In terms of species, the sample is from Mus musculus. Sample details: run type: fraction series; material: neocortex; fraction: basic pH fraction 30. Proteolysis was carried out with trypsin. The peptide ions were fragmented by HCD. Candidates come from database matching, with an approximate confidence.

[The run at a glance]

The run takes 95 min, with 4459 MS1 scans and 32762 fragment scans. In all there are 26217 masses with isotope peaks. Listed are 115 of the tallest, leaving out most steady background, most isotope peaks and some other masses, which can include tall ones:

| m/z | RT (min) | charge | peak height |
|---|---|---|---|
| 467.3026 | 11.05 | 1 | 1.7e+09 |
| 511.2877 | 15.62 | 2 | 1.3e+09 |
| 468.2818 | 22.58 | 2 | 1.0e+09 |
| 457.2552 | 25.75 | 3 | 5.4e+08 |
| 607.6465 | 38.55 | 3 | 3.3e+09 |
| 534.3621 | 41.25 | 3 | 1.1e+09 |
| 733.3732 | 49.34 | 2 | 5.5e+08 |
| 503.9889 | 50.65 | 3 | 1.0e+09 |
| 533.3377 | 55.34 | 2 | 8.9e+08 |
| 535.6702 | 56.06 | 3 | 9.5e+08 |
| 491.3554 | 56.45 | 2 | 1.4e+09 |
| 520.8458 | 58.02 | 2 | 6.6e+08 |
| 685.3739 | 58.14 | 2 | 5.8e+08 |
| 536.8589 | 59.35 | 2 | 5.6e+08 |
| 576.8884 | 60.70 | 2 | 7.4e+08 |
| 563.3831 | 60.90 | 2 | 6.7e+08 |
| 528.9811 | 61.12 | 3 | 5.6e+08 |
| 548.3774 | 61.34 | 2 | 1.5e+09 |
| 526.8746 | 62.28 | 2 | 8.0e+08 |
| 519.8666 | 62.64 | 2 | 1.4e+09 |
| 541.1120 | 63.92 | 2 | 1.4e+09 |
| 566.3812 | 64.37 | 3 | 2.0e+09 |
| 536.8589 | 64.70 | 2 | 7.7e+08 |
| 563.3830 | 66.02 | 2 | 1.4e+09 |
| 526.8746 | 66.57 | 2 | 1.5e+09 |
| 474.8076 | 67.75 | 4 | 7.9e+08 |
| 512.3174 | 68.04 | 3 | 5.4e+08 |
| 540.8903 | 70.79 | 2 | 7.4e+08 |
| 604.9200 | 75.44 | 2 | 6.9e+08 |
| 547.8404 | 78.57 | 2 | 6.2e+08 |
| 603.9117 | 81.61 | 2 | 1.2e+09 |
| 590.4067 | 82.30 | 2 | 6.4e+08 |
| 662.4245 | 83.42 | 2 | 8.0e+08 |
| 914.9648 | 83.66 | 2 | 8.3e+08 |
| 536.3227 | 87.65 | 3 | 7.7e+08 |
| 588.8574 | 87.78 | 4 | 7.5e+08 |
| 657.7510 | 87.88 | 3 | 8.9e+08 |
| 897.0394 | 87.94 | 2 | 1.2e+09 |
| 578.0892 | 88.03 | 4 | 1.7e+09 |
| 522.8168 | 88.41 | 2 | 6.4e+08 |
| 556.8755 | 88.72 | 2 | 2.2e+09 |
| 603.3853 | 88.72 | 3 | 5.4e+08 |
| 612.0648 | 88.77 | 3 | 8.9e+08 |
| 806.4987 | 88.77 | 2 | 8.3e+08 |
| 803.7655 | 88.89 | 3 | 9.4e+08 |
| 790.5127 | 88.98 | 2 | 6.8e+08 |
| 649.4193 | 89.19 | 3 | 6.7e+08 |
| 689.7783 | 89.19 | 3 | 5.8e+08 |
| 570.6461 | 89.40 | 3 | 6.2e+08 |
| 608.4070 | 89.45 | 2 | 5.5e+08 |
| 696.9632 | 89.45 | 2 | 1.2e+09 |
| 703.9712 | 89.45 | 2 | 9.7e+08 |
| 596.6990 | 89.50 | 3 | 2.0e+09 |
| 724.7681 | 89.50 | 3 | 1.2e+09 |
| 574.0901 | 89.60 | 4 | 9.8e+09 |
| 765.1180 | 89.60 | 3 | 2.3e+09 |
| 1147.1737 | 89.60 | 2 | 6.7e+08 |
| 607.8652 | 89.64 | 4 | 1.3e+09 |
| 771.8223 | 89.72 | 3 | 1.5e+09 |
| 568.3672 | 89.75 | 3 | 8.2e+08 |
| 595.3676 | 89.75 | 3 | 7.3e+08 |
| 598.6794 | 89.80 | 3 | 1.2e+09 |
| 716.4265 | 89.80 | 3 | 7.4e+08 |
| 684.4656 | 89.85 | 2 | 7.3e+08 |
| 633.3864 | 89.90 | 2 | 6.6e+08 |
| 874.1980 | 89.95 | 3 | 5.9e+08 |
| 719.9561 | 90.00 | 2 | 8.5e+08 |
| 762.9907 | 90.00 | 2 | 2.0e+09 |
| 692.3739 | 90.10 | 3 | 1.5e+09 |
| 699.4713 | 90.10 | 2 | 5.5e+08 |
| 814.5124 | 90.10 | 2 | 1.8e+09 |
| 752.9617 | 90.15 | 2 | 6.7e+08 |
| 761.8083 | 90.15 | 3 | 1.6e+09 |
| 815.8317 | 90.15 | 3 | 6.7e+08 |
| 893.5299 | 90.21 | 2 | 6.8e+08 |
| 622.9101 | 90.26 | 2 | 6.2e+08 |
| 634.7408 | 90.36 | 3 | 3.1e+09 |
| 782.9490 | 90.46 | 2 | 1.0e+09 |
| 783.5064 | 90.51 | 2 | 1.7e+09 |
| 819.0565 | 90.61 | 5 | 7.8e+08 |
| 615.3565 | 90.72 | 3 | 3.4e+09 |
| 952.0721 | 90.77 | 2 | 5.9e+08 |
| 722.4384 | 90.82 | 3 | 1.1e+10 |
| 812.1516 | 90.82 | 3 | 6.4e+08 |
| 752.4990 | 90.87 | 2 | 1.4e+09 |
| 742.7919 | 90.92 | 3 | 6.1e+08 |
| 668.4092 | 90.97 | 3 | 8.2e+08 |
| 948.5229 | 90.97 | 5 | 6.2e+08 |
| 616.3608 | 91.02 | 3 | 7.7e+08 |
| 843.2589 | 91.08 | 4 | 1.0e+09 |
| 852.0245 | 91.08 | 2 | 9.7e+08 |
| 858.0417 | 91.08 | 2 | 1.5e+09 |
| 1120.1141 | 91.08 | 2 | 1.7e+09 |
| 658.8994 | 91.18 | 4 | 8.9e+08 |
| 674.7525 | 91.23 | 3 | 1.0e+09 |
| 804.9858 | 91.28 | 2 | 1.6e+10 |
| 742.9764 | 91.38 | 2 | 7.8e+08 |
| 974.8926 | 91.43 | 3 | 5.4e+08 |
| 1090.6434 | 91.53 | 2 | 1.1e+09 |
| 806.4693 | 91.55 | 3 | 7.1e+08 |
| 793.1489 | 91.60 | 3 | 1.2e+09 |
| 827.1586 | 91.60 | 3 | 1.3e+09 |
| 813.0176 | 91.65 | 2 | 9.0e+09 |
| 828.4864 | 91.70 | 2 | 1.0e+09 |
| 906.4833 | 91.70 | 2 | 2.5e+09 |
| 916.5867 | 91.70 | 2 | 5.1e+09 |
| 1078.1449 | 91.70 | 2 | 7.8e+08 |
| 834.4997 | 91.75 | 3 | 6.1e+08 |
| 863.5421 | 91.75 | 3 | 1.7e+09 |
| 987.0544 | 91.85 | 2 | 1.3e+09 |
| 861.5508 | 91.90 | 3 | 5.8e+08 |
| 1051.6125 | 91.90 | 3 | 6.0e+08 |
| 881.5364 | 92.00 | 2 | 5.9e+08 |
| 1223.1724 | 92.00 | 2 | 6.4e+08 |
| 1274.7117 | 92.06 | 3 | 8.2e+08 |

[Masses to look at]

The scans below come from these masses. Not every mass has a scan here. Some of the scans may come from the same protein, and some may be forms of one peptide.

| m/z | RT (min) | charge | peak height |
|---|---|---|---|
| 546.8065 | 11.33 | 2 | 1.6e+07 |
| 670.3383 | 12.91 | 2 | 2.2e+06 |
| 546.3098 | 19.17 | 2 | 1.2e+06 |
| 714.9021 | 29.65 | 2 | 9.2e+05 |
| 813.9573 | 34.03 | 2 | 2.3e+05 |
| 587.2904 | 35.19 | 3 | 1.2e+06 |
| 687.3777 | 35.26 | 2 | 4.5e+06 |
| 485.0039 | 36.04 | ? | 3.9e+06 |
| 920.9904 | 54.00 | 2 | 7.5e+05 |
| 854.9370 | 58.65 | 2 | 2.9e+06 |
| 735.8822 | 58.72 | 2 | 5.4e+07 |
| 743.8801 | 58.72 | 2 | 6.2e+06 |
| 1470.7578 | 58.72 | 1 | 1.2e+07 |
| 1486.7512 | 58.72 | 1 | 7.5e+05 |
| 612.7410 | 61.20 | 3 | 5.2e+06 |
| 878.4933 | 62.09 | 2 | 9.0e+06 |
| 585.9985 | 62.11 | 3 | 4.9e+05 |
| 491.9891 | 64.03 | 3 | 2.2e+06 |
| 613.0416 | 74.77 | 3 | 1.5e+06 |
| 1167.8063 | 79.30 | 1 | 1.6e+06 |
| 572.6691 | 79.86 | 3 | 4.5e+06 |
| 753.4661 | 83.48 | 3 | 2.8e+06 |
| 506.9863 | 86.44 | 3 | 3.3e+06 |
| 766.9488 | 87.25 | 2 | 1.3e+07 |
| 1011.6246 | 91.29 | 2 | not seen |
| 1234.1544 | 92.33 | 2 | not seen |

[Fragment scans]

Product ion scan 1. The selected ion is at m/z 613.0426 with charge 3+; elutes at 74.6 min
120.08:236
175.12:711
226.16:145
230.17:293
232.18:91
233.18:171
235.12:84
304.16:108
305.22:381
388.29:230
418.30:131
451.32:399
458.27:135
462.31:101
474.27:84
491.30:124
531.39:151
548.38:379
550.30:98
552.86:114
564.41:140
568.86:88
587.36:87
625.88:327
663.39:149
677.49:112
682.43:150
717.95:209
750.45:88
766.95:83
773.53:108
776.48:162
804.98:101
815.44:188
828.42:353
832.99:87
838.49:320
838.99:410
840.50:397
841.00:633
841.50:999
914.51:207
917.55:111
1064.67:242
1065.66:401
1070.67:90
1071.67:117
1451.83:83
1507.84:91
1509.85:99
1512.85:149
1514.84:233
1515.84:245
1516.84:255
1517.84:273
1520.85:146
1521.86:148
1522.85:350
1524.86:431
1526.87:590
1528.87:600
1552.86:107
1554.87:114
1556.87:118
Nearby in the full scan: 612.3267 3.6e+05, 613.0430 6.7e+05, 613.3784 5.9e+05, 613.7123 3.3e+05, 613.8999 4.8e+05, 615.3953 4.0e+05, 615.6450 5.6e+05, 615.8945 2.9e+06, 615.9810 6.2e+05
Best match: [+304.2071]-WK[+304.2071]VNNLAVER [very strong, 99%]
From: BMP/retinoic acid-inducible neural-specific protein 3 (Brinp3, Q499E0)
Ion assignments:
y1 +R	175.12
y2 +E	304.16
y4 +AV	474.27
y5 +L	587.36
y7 +NN	815.44
y8 +V	914.51
b1 +[+304.2071]-W	491.30
b2++ +K[+304.2071]	462.31
b4++ +VN	568.86
b5++ +N	625.88
b6++ +L	682.43
b7++ +A	717.95
cleaved tag	305.22

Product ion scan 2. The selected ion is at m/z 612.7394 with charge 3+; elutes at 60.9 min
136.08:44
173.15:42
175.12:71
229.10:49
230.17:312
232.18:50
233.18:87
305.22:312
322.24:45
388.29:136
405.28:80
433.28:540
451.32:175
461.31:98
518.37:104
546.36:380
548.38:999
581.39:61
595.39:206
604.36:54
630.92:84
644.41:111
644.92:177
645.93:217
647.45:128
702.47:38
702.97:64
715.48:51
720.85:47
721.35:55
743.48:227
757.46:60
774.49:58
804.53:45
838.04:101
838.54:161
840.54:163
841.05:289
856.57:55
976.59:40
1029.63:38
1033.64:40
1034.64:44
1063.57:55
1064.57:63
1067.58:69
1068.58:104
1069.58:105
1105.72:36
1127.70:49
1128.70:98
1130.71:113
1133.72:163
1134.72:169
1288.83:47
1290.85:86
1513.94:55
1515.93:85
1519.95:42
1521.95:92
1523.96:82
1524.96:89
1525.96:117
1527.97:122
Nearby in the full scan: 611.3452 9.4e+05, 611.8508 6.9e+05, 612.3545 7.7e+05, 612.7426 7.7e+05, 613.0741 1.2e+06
Best match: [+304.2071]-QLPNK[+304.2071]VPK[+304.2071] [very strong, 99%]
From: Dedicator of cytokinesis protein 9 (Dock9, Q8BIK4)
Ion assignments:
y1 +K[+304.2071]	451.32
y2 +P	548.38
y3 +V	647.45
y6 +PNK[+304.2071]	1290.85
y6++	645.93
y7++ +L	702.47
b1 +[+304.2071]-Q	433.28
b2 +L	546.36
b4 +PN	757.46
b5++ +K[+304.2071]	595.39
b6 +V	1288.83
b6++	644.92
a1	405.28
a2	518.37
PNK[+304.2071] internal	644.41
PNK[+304.2071]V internal	743.48
cleaved tag	305.22
y7++ iso1	702.97

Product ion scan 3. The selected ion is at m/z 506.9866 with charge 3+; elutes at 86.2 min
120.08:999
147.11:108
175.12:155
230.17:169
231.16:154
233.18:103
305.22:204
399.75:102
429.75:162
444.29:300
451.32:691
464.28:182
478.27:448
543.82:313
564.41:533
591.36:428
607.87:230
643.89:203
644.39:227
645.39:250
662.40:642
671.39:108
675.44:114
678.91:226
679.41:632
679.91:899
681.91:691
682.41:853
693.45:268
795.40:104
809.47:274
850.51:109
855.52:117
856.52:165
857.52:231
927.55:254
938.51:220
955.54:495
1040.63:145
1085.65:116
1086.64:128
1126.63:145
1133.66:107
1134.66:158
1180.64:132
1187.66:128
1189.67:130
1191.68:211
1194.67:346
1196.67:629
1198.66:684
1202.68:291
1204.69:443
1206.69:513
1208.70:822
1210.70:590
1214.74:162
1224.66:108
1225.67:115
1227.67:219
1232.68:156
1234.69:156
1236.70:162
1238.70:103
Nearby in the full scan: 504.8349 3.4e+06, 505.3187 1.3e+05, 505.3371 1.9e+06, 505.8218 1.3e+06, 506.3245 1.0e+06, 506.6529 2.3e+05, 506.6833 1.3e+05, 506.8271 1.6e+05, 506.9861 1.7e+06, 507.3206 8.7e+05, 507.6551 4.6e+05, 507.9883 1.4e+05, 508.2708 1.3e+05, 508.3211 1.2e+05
Best match: [+304.2071]-RFAFELK[+304.2071] [strong, 95%]
From: Dedicator of cytokinesis protein 9 (Dock9, Q8BIK4)
Ion assignments:
y1 +K[+304.2071]	451.32
y2 +L	564.41
y3 +E	693.45
b1++ +[+304.2071]-R	231.16
b5	955.54
b5++	478.27
y3-H2O	675.44
b2-NH3	591.36
b3-NH3	662.40
b4-NH3	809.47
b5-NH3	938.51
a5	927.55
immonium F	120.08
cleaved tag	305.22

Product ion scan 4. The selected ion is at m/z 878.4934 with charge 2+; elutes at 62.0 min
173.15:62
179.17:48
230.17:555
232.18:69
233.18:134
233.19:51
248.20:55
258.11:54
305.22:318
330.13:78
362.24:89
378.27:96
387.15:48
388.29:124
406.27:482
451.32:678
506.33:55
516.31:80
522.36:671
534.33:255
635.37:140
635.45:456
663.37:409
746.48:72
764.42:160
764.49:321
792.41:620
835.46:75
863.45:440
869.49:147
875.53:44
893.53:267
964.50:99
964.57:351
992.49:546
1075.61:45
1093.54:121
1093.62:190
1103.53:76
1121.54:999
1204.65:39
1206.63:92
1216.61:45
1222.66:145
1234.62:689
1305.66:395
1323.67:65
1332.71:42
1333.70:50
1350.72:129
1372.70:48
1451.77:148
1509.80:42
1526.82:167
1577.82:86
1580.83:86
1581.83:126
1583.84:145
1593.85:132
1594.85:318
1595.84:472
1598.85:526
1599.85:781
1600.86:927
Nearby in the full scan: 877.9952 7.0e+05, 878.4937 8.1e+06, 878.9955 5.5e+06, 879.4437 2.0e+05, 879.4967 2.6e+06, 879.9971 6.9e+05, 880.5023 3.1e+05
Best match: [+304.2071]-TQEEAEELAK[+304.2071] [very strong, 99%]
From: Glucose-fructose oxidoreductase domain-containing protein 1 (Gfod1, Q3UHD2)
Ion assignments:
y1 +K[+304.2071]	451.32
y2 +A	522.36
y3 +L	635.45
y4 +E	764.49
y5 +E	893.53
y6 +A	964.57
y7 +E	1093.62
y8 +E	1222.66
y9 +Q	1350.72
b1 +[+304.2071]-T	406.27
b2 +Q	534.33
b3 +E	663.37
b4 +E	792.41
b5 +A	863.45
b6 +E	992.49
b7 +E	1121.54
b8 +L	1234.62
b9 +A	1305.66
y4-H2O	746.48
y5-H2O	875.53
y7-H2O	1075.61
y8-H2O	1204.65
y9-H2O	1332.71
y9-NH3	1333.70
b2-H2O	516.31
b7-H2O	1103.53
b8-H2O	1216.61
a1	378.27
a2	506.33
a3	635.37
a4	764.42
a5	835.46
a6	964.50
a7	1093.54
a8	1206.63
p-H2O++	869.49
QE internal	258.11
EEA internal	330.13
QEE internal	387.15
cleaved tag	305.22

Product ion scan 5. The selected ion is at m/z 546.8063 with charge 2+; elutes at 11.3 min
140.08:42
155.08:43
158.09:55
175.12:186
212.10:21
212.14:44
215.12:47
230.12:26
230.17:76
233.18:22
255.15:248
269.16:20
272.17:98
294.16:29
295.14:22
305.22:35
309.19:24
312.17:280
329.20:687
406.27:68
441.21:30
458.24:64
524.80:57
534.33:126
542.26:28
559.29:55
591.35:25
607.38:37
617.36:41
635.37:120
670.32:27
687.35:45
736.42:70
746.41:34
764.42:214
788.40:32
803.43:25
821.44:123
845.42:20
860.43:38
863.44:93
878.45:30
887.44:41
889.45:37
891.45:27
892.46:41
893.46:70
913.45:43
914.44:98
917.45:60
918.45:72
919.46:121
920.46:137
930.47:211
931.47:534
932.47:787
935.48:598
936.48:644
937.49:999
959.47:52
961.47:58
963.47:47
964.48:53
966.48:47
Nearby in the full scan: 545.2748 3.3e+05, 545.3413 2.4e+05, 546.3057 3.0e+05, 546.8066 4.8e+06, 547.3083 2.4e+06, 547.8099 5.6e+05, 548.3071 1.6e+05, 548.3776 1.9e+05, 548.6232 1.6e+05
Best match: [+304.2071]-TQTEGPR [very strong, 99%]
From: Proline-rich transmembrane protein 2 (Prrt2, E9PUL5)
Ion assignments:
y1 +R	175.12
y2 +P	272.17
y3 +G	329.20
y4 +E	458.24
y5 +T	559.29
y6 +Q	687.35
b1 +[+304.2071]-T	406.27
b2 +Q	534.33
b3 +T	635.37
b4 +E	764.42
b5 +G	821.44
y1-NH3	158.09
y2-NH3	255.15
y3-NH3	312.17
y4-NH3	441.21
y5-NH3	542.26
y6-NH3	670.32
b3-H2O	617.36
b4-H2O	746.41
b5-H2O	803.43
a3	607.38
a4	736.42
cleaved tag	305.22

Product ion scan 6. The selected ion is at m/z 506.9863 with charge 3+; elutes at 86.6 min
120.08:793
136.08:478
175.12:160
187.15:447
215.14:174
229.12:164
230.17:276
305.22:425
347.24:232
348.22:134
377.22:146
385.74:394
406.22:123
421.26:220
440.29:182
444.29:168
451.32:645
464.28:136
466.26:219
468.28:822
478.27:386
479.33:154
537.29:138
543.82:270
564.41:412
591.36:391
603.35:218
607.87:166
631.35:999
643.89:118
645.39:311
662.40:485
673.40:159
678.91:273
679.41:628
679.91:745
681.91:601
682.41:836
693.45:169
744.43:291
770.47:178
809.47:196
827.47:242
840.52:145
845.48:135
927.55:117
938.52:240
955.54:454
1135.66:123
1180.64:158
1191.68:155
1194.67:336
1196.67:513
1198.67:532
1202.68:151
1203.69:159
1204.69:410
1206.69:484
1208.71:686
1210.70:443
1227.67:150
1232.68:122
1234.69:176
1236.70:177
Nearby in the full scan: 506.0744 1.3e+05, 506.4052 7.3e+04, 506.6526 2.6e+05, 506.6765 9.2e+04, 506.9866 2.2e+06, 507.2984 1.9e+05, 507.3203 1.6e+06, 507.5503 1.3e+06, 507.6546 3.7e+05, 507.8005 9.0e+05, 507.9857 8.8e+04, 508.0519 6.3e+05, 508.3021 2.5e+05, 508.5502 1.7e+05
Same precursor as scan 3 and at about the same time. Recurring here: that scan's b5, b5++, y1, y2 and y3.
Best match: [+304.2071]-RFAFELK[+304.2071] [very strong, 98%]
From: Dedicator of cytokinesis protein 9 (Dock9, Q8BIK4)
Ion assignments:
y1 +K[+304.2071]	451.32
y2 +L	564.41
y3 +E	693.45
y4 +F	840.52
b5	955.54
b5++	478.27
b2-NH3	591.36
b3-NH3	662.40
b4-NH3	809.47
b5-NH3	938.52
a5	927.55
immonium F	120.08
cleaved tag	305.22

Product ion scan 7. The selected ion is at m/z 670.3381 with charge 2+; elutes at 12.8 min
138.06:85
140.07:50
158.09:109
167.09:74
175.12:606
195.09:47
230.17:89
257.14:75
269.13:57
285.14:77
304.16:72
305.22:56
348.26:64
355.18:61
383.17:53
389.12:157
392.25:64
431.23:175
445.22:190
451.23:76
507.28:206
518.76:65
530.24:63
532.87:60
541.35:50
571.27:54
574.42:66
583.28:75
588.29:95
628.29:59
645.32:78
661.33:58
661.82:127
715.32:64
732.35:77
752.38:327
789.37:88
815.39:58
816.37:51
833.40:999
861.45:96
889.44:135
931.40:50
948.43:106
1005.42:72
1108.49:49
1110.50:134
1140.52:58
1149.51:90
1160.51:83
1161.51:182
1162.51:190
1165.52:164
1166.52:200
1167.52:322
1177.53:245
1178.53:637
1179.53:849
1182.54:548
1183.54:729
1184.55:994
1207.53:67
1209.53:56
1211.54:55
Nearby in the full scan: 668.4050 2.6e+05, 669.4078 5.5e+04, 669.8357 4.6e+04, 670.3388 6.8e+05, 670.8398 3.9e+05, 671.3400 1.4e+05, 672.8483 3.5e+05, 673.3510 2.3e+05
Best match: [+304.2071]-SDTSGHFER [very strong, 99%]
From: Annexin A7 (Anxa7, Q07076)
Ion assignments:
y1 +R	175.12
y2 +E	304.16
y3 +F	451.23
y4 +H	588.29
y5 +G	645.32
y6 +S	732.35
y7 +T	833.40
y8 +D	948.43
b1 +[+304.2071]-S	392.25
b2 +D	507.28
b5 +TSG	752.38
b6 +H	889.44
b6++	445.22
b7++ +F	518.76
b8++ +E	583.28
y1-NH3	158.09
y4-NH3	571.27
y5-NH3	628.29
y6-NH3	715.32
y7-H2O	815.39
y7-NH3	816.37
y8-NH3	931.40
a6	861.45
p-H2O++	661.33
p-NH3++	661.82
TSGH internal	383.17
cleaved tag	305.22

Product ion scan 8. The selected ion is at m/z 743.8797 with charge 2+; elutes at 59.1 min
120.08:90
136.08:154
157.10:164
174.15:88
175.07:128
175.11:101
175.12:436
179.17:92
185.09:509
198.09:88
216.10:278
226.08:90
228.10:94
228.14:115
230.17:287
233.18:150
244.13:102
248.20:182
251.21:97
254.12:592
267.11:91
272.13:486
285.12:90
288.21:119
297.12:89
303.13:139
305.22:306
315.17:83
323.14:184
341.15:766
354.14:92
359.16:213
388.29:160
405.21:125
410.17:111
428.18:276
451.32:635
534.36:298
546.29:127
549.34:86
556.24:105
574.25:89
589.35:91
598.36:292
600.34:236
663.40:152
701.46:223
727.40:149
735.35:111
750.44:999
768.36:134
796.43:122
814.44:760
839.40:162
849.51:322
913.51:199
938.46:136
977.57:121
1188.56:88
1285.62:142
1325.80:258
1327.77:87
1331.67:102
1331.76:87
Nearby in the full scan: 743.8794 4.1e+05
Best match: [+42.0106]-AASSSQVSEM[+15.9949]K[+304.2071] [very strong, 99%]
From: Proline-rich transmembrane protein 2 (Prrt2, E9PUL5)
Ion assignments:
y1 +K[+304.2071]	451.32
y2 +M[+15.9949]	598.36
y3 +E	727.40
y4 +S	814.44
y5 +V	913.51
b2 +[+42.0106]-AA	185.09
b3 +S	272.13
b4 +S	359.16
b6 +SQ	574.25
y2-CH4SO	534.36
y3-CH4SO	663.40
y4-CH4SO	750.44
y4-H2O	796.43
y5-CH4SO	849.51
y6-CH4SO	977.57
b3-H2O	254.12
b4-H2O	341.15
b5-H2O	428.18
b6-H2O	556.24
a2	157.10
a3	244.13
SS internal	175.07
SQ-H2O internal	198.09
SQ internal	216.10
QV internal	228.14
SSQ-H2O internal	285.12
SSQ internal	303.13
SQV internal	315.17
cleaved tag	305.22

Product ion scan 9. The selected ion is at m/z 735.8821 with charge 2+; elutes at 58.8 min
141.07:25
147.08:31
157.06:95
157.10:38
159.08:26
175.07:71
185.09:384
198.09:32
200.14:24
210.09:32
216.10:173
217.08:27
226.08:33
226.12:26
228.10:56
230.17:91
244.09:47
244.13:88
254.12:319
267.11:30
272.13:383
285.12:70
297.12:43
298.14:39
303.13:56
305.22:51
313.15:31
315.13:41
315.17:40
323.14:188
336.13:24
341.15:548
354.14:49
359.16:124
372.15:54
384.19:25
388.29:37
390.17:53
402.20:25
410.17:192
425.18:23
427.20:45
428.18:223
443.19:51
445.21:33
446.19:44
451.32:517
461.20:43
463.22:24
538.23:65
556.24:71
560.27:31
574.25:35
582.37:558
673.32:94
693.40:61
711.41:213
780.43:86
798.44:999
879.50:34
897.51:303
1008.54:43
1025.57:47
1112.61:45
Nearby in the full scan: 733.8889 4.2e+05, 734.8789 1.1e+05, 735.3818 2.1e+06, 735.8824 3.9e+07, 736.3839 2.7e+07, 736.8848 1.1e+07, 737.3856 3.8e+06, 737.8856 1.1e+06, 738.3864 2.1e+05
Relative to scan 8, the neutral mass is about 16.00 Da lighter. The peaks in common include that scan's b2, b3, b4, b6 and y1. Shifted by that mass: that scan's y2 to 582.37, y3 to 711.41, y4 to 798.44, y5 to 897.51.
Best match: [+42.0106]-AASSSQVSEMK[+304.2071] [very strong, 99%]
From: Proline-rich transmembrane protein 2 (Prrt2, E9PUL5)
Ion assignments:
y1 +K[+304.2071]	451.32
y2 +M	582.37
y3 +E	711.41
y4 +S	798.44
y5 +V	897.51
y6 +Q	1025.57
y7 +S	1112.61
b2 +[+42.0106]-AA	185.09
b3 +S	272.13
b4 +S	359.16
b5 +S	446.19
b6 +Q	574.25
b7 +V	673.32
y3-H2O	693.40
y4-H2O	780.43
y5-H2O	879.50
y6-NH3	1008.54
b3-H2O	254.12
b4-H2O	341.15
b5-H2O	428.18
b6-H2O	556.24
a2	157.10
a3	244.13
AS-H2O internal	141.07
SS-CO internal	147.08
SS-H2O internal	157.06
AS internal	159.08
SS internal	175.07
SQ-H2O internal	198.09
SQ internal	216.10
SE internal	217.08
SSQ-H2O internal	285.12
SSQ internal	303.13
SQV internal	315.17
SSSQ internal	390.17
SSQV internal	402.20
cleaved tag	305.22

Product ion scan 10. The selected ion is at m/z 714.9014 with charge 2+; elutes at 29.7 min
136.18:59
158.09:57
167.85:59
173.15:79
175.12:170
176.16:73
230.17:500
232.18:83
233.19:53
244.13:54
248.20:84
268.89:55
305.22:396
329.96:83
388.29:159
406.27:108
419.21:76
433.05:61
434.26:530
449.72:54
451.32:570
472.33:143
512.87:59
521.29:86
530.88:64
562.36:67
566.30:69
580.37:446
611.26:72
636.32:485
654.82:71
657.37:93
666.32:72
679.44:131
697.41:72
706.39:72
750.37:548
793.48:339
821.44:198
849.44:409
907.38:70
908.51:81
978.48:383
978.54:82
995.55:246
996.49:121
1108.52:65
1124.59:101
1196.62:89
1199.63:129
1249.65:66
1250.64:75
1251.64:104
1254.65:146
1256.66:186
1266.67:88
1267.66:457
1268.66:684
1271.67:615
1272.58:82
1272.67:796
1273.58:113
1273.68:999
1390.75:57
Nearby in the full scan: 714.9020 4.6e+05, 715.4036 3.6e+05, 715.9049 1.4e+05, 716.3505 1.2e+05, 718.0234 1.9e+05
Best match: [+304.2071]-ESDNVEK[+304.2071] [very strong, 99%]
From: Ras-related protein Rab-30 (Rab30, Q923S9)
Ion assignments:
y1 +K[+304.2071]	451.32
y2 +E	580.37
y3 +V	679.44
y4 +N	793.48
y5 +D	908.51
y6 +S	995.55
b1 +[+304.2071]-E	434.26
b2 +S	521.29
b3 +D	636.32
b4 +N	750.37
b5 +V	849.44
b6 +E	978.48
y2-H2O	562.36
a1	406.27
a5	821.44
p-NH3++	706.39
cleaved tag	305.22

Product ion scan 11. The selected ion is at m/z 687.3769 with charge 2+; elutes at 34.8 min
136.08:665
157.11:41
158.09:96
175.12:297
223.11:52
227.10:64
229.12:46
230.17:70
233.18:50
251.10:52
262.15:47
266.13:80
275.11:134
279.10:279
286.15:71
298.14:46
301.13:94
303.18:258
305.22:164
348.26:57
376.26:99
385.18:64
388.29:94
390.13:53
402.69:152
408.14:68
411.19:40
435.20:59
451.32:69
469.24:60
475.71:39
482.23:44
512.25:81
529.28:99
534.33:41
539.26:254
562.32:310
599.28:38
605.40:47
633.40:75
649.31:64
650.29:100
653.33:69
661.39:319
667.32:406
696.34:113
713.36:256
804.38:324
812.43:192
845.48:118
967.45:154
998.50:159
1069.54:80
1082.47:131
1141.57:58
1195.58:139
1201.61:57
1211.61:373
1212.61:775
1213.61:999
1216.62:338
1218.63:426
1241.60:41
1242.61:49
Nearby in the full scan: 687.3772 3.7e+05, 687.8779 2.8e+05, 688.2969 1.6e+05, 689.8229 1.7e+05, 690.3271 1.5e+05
Best match: [+304.2071]-AGEVPSPEAGR [very strong, 99%]
From: Mitochondrial fission process protein 1 (Mtfp1, Q9CRB8)
Ion assignments:
y1 +R	175.12
y3 +AG	303.18
y5 +PE	529.28
y7 +PS	713.36
y8 +V	812.43
y10 +GE	998.50
b1 +[+304.2071]-A	376.26
b3 +GE	562.32
b4 +V	661.39
b6 +PS	845.48
y1-H2O	157.11
y1-NH3	158.09
y3-NH3	286.15
y5-NH3	512.25
y6-NH3	599.28
y7-NH3	696.34
a1	348.26
a3	534.33
a4	633.40
PEA internal	298.14
SPEA internal	385.18
PSPE internal	411.19
PSPEA internal	482.23
cleaved tag	305.22

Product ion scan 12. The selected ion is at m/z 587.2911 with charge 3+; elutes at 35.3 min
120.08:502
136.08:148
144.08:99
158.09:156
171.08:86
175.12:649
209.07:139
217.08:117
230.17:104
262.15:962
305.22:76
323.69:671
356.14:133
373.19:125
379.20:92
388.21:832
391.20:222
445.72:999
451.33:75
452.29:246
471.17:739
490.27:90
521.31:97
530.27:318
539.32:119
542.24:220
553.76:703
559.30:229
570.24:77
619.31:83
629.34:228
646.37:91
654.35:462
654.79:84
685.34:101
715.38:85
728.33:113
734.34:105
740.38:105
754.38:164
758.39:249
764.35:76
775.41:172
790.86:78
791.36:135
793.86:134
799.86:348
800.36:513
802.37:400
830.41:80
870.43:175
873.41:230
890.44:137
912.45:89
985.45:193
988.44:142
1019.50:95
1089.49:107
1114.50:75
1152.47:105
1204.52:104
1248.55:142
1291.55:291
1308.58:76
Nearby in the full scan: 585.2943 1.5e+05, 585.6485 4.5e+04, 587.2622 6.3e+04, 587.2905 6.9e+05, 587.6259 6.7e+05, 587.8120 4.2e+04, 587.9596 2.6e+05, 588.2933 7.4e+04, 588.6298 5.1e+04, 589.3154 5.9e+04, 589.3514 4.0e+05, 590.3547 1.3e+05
Best match: [+304.2071]-FSDTDDEVRESR [very strong, 99%]
From: Glycine receptor subunit alpha-3 (Glra3, Q91XP5)
Ion assignments:
y1 +R	175.12
y2 +S	262.15
y3 +E	391.20
y5 +VR	646.37
y5++	323.69
y6 +E	775.41
y6++	388.21
y7 +D	890.44
y7++	445.72
y9++ +TD	553.76
y11 +SD	1308.58
y11++	654.79
b1 +[+304.2071]-F	452.29
b2 +S	539.32
b3 +D	654.35
b5 +TD	870.43
b6 +D	985.45
b7 +E	1114.50
b9++ +VR	685.34
y1-NH3	158.09
y3-H2O	373.19
y4-NH3	530.27
y5-NH3	629.34
y6-NH3	758.39
y6-H2O++	379.20
y7-NH3	873.41
y8-NH3	988.44
y9-NH3	1089.49
y10-NH3	1204.52
y11-NH3	1291.55
b2-H2O	521.31
DT internal	217.08
immonium F	120.08
cleaved tag	305.22

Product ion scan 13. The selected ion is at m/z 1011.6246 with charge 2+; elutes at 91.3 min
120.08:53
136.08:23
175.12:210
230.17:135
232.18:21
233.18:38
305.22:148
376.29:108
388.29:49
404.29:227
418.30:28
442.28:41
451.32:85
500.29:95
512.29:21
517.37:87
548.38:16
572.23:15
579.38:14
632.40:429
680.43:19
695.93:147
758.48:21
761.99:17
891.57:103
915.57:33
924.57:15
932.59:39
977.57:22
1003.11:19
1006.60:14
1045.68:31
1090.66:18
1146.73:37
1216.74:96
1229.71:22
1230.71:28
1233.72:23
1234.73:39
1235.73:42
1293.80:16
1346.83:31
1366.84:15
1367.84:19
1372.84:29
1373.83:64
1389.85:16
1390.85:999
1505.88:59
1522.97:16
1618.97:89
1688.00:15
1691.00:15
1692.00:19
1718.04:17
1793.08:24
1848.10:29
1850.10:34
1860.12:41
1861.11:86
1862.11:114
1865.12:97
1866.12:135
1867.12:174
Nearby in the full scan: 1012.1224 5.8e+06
Best match: [+304.2071]-VLDPFTIK[+304.2071]PLDR [very strong, 99%]
From: Transketolase (Tkt, P40142)
Ion assignments:
y1 +R	175.12
y4 +PLD	500.29
y5 +K[+304.2071]	932.59
y6 +I	1045.68
y7 +T	1146.73
y8 +F	1293.80
y9 +P	1390.85
y9++	695.93
y10 +D	1505.88
y11 +L	1618.97
b1 +[+304.2071]-V	404.29
b2 +L	517.37
b3 +D	632.40
b6 +PFT	977.57
b7 +I	1090.66
b8 +K[+304.2071]	1522.97
b8++	761.99
b11++ +PLD	924.57
y5-NH3	915.57
y9-H2O	1372.84
y9-NH3	1373.83
a1	376.29
p-NH3++	1003.11
K[+304.2071]PLD internal	758.48
PFTIK[+304.2071] internal	891.57
immonium F	120.08
cleaved tag	305.22

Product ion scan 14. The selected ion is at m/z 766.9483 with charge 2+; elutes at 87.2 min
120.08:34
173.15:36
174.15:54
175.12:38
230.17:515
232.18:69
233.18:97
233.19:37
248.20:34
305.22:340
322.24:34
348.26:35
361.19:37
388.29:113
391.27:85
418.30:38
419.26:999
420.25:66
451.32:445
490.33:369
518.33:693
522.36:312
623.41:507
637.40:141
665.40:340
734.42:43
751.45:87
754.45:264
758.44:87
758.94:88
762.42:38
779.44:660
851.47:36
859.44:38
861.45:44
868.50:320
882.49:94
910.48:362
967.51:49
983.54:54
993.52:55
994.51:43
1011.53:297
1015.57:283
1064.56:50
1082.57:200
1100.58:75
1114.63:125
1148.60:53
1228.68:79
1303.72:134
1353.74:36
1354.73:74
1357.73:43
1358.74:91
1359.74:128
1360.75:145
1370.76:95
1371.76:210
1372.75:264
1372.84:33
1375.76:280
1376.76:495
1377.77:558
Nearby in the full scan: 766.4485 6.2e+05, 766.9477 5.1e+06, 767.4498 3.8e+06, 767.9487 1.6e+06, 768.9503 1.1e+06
Best match: [+304.2071]-NVFNMTAK[+304.2071] [very strong, 99%]
From: Small ribosomal subunit protein uS5m (Mrps5, Q99N87)
Ion assignments:
y1 +K[+304.2071]	451.32
y2 +A	522.36
y3 +T	623.41
y4 +M	754.45
y5 +N	868.50
y6 +F	1015.57
y7 +V	1114.63
b1 +[+304.2071]-N	419.26
b2 +V	518.33
b3 +F	665.40
b4 +N	779.44
b5 +M	910.48
b6 +T	1011.53
b7 +A	1082.57
y5-NH3	851.47
b4-NH3	762.42
b6-H2O	993.52
b6-NH3	994.51
b7-H2O	1064.56
a1	391.27
a2	490.33
a3	637.40
a4	751.45
a5	882.49
a6	983.54
p-NH3++	758.44
VFN internal	361.19
immonium F	120.08
cleaved tag	305.22
p-NH3++ iso1	758.94

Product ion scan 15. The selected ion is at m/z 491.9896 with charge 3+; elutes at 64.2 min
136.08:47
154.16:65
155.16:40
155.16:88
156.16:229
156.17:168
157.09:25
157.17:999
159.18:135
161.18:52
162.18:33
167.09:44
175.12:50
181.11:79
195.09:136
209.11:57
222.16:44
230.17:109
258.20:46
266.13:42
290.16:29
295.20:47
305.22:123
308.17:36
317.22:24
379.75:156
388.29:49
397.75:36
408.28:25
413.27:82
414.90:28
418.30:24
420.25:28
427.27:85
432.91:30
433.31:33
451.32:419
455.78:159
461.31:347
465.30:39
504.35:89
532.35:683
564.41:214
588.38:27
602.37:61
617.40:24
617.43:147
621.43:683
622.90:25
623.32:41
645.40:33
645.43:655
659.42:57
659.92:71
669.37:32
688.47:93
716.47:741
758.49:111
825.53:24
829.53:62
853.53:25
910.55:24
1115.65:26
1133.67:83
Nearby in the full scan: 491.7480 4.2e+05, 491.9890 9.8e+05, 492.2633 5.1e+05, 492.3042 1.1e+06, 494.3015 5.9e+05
Best match: no confident match

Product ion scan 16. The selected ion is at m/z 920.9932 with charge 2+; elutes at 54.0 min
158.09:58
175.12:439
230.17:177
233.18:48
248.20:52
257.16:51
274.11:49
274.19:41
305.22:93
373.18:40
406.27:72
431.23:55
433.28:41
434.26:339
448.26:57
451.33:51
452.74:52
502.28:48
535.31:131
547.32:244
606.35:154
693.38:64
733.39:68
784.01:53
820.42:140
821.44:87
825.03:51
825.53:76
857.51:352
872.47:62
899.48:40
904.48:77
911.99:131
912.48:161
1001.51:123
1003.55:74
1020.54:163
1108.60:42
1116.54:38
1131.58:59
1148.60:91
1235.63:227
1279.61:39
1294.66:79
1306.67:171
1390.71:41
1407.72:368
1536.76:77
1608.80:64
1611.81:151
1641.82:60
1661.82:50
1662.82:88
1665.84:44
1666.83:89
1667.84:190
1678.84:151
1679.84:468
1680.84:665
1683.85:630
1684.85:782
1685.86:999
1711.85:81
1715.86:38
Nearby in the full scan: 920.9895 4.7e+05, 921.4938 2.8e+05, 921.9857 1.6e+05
Best match: [+304.2071]-ETASQTVSGEVSSVR [very strong, 99%]
From: Serine/threonine-protein phosphatase 4 regulatory subunit 2 (Ppp4r2, Q0VGB7)
Ion assignments:
y1 +R	175.12
y2 +V	274.19
y4 +SS	448.26
y5 +V	547.32
y7 +GE	733.39
y8 +S	820.42
y10 +TV	1020.54
y11 +Q	1148.60
y12 +S	1235.63
y13 +A	1306.67
y14 +T	1407.72
b1 +[+304.2071]-E	434.26
b2 +T	535.31
b3 +A	606.35
b4 +S	693.38
b5 +Q	821.44
b8 +TVS	1108.60
b10 +GE	1294.66
y1-NH3	158.09
y2-NH3	257.16
y4-NH3	431.23
y11-NH3	1131.58
b6-H2O	904.48
b7-H2O	1003.55
a1	406.27
p-H2O++	911.99
p-NH3++	912.48
SGE internal	274.11
VSGE internal	373.18
cleaved tag	305.22

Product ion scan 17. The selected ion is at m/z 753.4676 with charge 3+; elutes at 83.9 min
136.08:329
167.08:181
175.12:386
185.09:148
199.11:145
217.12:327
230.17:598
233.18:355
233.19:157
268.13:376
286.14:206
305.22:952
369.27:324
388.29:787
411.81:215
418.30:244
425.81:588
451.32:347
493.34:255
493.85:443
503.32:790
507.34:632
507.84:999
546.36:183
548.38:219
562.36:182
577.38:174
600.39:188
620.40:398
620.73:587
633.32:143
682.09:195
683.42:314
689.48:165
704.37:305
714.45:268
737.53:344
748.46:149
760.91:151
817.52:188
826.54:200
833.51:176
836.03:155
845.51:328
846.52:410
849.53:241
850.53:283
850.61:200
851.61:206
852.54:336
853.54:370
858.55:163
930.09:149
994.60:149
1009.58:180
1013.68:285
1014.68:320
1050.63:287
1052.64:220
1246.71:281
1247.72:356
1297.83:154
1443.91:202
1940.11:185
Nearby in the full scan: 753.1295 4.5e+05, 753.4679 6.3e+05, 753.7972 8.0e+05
Best match: [+304.2071]-K[+304.2071]LYPSVEK[+304.2071]PSTP [strong, 90%]
From: Mitochondrial fission process protein 1 (Mtfp1, Q9CRB8)
Ion assignments:
y2 +TP	217.12
y5 +K[+304.2071]PS	833.51
b1 +[+304.2071]-K[+304.2071]	737.53
b1++	369.27
b2 +L	850.61
b2++	425.81
b3 +Y	1013.68
b3++	507.34
y2-H2O	199.11
y3-H2O	286.14
immonium Y	136.08
cleaved tag	305.22
b2 iso1	851.61
b3 iso1	1014.68

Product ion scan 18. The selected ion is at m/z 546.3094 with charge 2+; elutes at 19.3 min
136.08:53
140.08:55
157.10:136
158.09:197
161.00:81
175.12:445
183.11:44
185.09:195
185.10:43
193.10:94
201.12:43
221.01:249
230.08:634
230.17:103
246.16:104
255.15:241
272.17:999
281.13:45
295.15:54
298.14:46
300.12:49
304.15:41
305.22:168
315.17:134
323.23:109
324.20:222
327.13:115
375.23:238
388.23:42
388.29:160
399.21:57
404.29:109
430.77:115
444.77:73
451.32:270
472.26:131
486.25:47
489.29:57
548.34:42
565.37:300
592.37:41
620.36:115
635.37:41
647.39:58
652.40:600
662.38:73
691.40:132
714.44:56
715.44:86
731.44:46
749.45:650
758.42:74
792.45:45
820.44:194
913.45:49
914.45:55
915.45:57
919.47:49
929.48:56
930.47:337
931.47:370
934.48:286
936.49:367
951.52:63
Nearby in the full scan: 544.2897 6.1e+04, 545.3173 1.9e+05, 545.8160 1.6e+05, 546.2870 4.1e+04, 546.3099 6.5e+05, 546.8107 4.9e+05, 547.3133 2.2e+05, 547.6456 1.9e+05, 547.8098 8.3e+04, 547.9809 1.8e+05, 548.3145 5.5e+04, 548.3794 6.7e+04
Best match: [+304.2071]-VSEAEPR [strong, 90%]
From: eEF1A lysine and N-terminal methyltransferase (Mettl13, Q91YR5)
Ion assignments:
y1 +R	175.12
y2 +P	272.17
y4 +AE	472.26
b1 +[+304.2071]-V	404.29
b3 +SE	620.36
b4 +A	691.40
b5 +E	820.44
y1-NH3	158.09
y2-NH3	255.15
a3	592.37
a5	792.45
AEP internal	298.14
cleaved tag	305.22

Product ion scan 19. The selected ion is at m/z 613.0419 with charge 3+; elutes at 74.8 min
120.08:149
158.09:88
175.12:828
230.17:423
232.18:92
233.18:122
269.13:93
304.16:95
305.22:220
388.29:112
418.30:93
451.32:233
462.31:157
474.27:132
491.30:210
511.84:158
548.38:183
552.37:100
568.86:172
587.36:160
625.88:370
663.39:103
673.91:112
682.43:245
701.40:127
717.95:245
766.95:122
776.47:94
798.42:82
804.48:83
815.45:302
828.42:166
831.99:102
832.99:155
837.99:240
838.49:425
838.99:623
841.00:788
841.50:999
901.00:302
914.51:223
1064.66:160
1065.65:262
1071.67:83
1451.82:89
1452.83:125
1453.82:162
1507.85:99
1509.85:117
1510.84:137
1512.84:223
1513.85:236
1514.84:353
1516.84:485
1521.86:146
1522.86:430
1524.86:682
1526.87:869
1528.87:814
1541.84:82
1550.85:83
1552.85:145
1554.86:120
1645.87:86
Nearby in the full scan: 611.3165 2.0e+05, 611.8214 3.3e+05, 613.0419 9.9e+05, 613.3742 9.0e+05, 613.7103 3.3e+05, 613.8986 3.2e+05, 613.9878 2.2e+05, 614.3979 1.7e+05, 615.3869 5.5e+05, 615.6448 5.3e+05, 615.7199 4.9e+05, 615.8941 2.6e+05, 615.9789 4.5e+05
Same precursor as scan 1 and at about the same time. Shared peaks include that scan's b6++, b7++, y1, y2, y4, y5, y7 and y8.
Best match: [+304.2071]-WK[+304.2071]VNNLAVER [very strong, 99%]
From: BMP/retinoic acid-inducible neural-specific protein 3 (Brinp3, Q499E0)
Ion assignments:
y1 +R	175.12
y2 +E	304.16
y4 +AV	474.27
y5 +L	587.36
y6 +N	701.40
y7 +N	815.45
y8 +V	914.51
y9++ +K[+304.2071]	673.91
b1 +[+304.2071]-W	491.30
b2++ +K[+304.2071]	462.31
b3++ +V	511.84
b4++ +N	568.86
b5++ +N	625.88
b6++ +L	682.43
b7++ +A	717.95
y1-NH3	158.09
y7-NH3	798.42
cleaved tag	305.22

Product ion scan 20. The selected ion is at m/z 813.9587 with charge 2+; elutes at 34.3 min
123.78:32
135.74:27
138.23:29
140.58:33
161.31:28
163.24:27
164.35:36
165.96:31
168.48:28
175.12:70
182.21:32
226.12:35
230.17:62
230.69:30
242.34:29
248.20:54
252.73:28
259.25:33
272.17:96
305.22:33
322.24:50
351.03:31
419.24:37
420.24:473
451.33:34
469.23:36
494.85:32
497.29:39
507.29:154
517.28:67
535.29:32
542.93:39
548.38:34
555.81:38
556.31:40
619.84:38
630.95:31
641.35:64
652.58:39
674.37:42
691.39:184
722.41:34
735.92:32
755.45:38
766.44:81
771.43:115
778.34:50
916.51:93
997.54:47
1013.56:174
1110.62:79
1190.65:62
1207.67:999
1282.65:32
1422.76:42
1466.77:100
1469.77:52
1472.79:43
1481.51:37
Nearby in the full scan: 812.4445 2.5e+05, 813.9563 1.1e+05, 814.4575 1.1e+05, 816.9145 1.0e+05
Best match: [+304.2071]-DPPPPQPPPPQR [strong, 90%]
From: Multivesicular body subunit 12B (Mvb12b, Q6KAU4)
Ion assignments:
y1 +R	175.12
y4 +PPQ	497.29
y6 +PP	691.39
y8 +PQ	916.51
y9 +P	1013.56
y9++	507.29
y10 +P	1110.62
y10++	555.81
y11 +P	1207.67
b1 +[+304.2071]-D	420.24
y6-NH3	674.37
y11-NH3	1190.65
PQ internal	226.12
PPPPQ internal	517.28
cleaved tag	305.22
y10++ iso1	556.31

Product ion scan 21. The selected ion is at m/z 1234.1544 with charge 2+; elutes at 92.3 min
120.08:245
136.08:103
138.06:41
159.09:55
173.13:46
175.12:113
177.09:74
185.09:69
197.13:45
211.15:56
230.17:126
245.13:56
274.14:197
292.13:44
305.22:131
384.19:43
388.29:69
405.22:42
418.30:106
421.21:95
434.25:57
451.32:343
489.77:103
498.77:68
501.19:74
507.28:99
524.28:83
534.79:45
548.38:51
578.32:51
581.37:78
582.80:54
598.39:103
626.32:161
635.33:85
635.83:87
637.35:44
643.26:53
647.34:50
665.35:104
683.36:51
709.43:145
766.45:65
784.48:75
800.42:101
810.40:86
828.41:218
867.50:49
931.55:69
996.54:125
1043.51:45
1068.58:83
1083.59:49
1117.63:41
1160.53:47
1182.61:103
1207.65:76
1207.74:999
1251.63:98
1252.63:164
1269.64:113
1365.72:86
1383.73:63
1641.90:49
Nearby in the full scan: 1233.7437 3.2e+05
Best match: [+304.2071]-IYQGTEADSIFSGFLIFPSA [very strong, 99%]
From: Complement C1q subcomponent subunit A (C1qa, P98086)
Ion assignments:
y2 +SA	177.09
y3 +P	274.14
y4 +F	421.21
b1 +[+304.2071]-I	418.30
b2 +Y	581.37
b3 +Q	709.43
b4 +G	766.45
b5 +T	867.50
b6 +E	996.54
b8 +AD	1182.61
b9 +S	1269.64
b9-H2O	1251.63
FSG internal	292.13
IFSG internal	405.22
immonium F	120.08
immonium Y	136.08
cleaved tag	305.22

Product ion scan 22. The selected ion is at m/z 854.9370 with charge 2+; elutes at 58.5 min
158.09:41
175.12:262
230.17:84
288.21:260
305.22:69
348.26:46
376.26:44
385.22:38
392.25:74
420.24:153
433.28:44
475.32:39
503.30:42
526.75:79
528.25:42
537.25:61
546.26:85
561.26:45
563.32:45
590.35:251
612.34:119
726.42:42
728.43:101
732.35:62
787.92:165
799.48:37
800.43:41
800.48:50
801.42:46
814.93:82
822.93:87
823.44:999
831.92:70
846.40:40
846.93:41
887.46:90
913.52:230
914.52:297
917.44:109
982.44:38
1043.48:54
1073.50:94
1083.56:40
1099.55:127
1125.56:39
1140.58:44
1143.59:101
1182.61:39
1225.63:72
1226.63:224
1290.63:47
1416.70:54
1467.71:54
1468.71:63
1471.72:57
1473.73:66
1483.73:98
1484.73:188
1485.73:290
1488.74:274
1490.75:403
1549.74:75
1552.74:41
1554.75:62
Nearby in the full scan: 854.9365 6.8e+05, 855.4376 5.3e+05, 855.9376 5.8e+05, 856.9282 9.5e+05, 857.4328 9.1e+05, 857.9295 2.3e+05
Best match: [+304.2071]-DM[+15.9949]NDNAPTIEIR [very strong, 99%]
From: Protocadherin 1 (Pcdh1, F7BJK1)
Ion assignments:
y1 +R	175.12
y2 +I	288.21
y6	728.43
y7 +A	799.48
y8 +N	913.52
b1 +[+304.2071]-D	420.24
y1-NH3	158.09
y10-NH3	1125.56
y11-CH4SO	1225.63
b4-CH4SO	732.35
b5-CH4SO	846.40
b6-CH4SO	917.44
a1	392.25
p-CH4SO++	822.93
cleaved tag	305.22

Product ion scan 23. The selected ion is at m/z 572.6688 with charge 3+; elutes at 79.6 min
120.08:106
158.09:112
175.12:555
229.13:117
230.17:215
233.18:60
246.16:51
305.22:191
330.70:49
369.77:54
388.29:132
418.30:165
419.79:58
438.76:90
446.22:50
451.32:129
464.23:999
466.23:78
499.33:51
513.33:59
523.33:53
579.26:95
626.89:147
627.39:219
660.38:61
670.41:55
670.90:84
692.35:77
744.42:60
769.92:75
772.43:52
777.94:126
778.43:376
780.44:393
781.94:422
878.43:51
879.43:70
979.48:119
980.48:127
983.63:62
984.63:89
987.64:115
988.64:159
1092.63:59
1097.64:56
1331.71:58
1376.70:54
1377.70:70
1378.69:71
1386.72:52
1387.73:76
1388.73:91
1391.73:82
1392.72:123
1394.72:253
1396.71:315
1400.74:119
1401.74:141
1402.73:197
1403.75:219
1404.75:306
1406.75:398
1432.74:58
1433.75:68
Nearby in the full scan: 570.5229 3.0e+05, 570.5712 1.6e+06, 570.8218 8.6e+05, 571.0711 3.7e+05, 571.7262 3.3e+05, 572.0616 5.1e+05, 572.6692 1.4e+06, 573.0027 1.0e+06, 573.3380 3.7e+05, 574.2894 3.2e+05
Best match: [+304.2071]-K[+304.2071]TWLDSMAR [very strong, 99%]
From: Dedicator of cytokinesis protein 9 (Dock9, Q8BIK4)
Ion assignments:
y1 +R	175.12
y2 +A	246.16
y4 +SM	464.23
y5 +D	579.26
y6 +L	692.35
y7 +W	878.43
y8 +T	979.48
b2++ +[+304.2071]-K[+304.2071]T	419.79
b5++ +WLD	626.89
b6++ +S	670.41
y1-NH3	158.09
y2-NH3	229.13
y4-H2O	446.22
cleaved tag	305.22
b5++ iso1	627.39
b6++ iso1	670.90
y8 iso1	980.48

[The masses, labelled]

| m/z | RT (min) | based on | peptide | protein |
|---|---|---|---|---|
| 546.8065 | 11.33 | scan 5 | [+304.2071]-TQTEGPR | Prrt2 |
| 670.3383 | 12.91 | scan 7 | [+304.2071]-SDTSGHFER | Anxa7 |
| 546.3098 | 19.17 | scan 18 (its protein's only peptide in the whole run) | [+304.2071]-VSEAEPR | Mettl13 (rests on one peptide) |
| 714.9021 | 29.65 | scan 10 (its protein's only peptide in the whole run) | [+304.2071]-ESDNVEK[+304.2071] | Rab30 (rests on one peptide) |
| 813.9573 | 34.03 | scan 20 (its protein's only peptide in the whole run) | [+304.2071]-DPPPPQPPPPQR | Mvb12b (rests on one peptide) |
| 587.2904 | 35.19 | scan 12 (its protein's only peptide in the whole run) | [+304.2071]-FSDTDDEVRESR | Glra3 (rests on one peptide) |
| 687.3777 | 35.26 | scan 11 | [+304.2071]-AGEVPSPEAGR | Mtfp1 |
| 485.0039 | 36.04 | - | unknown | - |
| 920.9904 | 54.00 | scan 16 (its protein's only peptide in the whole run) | [+304.2071]-ETASQTVSGEVSSVR | Ppp4r2 (rests on one peptide) |
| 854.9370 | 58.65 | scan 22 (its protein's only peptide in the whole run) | [+304.2071]-DM[+15.9949]NDNAPTIEIR | Pcdh1 (rests on one peptide) |
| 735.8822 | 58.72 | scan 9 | [+42.0106]-AASSSQVSEMK[+304.2071] | Prrt2 |
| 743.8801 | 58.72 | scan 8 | [+42.0106]-AASSSQVSEM[+15.9949]K[+304.2071] | Prrt2 |
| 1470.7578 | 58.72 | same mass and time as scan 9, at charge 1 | [+42.0106]-AASSSQVSEMK[+304.2071] | Prrt2 |
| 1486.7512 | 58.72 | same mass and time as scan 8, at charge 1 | [+42.0106]-AASSSQVSEM[+15.9949]K[+304.2071] | Prrt2 |
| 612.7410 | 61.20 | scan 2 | [+304.2071]-QLPNK[+304.2071]VPK[+304.2071] | Dock9 |
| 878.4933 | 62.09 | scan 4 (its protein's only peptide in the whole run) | [+304.2071]-TQEEAEELAK[+304.2071] | Gfod1 (rests on one peptide) |
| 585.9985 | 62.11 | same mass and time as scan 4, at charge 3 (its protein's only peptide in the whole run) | [+304.2071]-TQEEAEELAK[+304.2071] | Gfod1 (rests on one peptide) |
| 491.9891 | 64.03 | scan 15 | unknown | - |
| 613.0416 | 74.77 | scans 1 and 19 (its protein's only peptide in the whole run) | [+304.2071]-WK[+304.2071]VNNLAVER | Brinp3 (rests on one peptide) |
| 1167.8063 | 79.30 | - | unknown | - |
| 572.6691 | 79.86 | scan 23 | [+304.2071]-K[+304.2071]TWLDSMAR | Dock9 |
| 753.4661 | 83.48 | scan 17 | [+304.2071]-K[+304.2071]LYPSVEK[+304.2071]PSTP | Mtfp1 |
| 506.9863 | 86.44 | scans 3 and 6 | [+304.2071]-RFAFELK[+304.2071] | Dock9 |
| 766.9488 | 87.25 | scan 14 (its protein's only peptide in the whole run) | [+304.2071]-NVFNMTAK[+304.2071] | Mrps5 (rests on one peptide) |
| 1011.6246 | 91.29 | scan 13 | [+304.2071]-VLDPFTIK[+304.2071]PLDR | Tkt |
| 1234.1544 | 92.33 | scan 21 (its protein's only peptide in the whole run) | [+304.2071]-IYQGTEADSIFSGFLIFPSA | C1qa (rests on one peptide) |

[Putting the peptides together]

- Scans 2, 3, 6 and 23: 3 peptides of Dedicator of cytokinesis protein 9 (Dock9, Q8BIK4). These scans cover residues 148-155, 257-263 and 1624-1632 of its 2055 residues.
- Scans 5, 8 and 9: 2 peptides of Proline-rich transmembrane protein 2 (Prrt2, E9PUL5). These scans cover residues 2-12 and 20-26 of its 346 residues.
- Scans 11 and 17: 2 peptides of Mitochondrial fission process protein 1 (Mtfp1, Q9CRB8). These scans cover residues 63-73 and 155-166 of its 166 residues.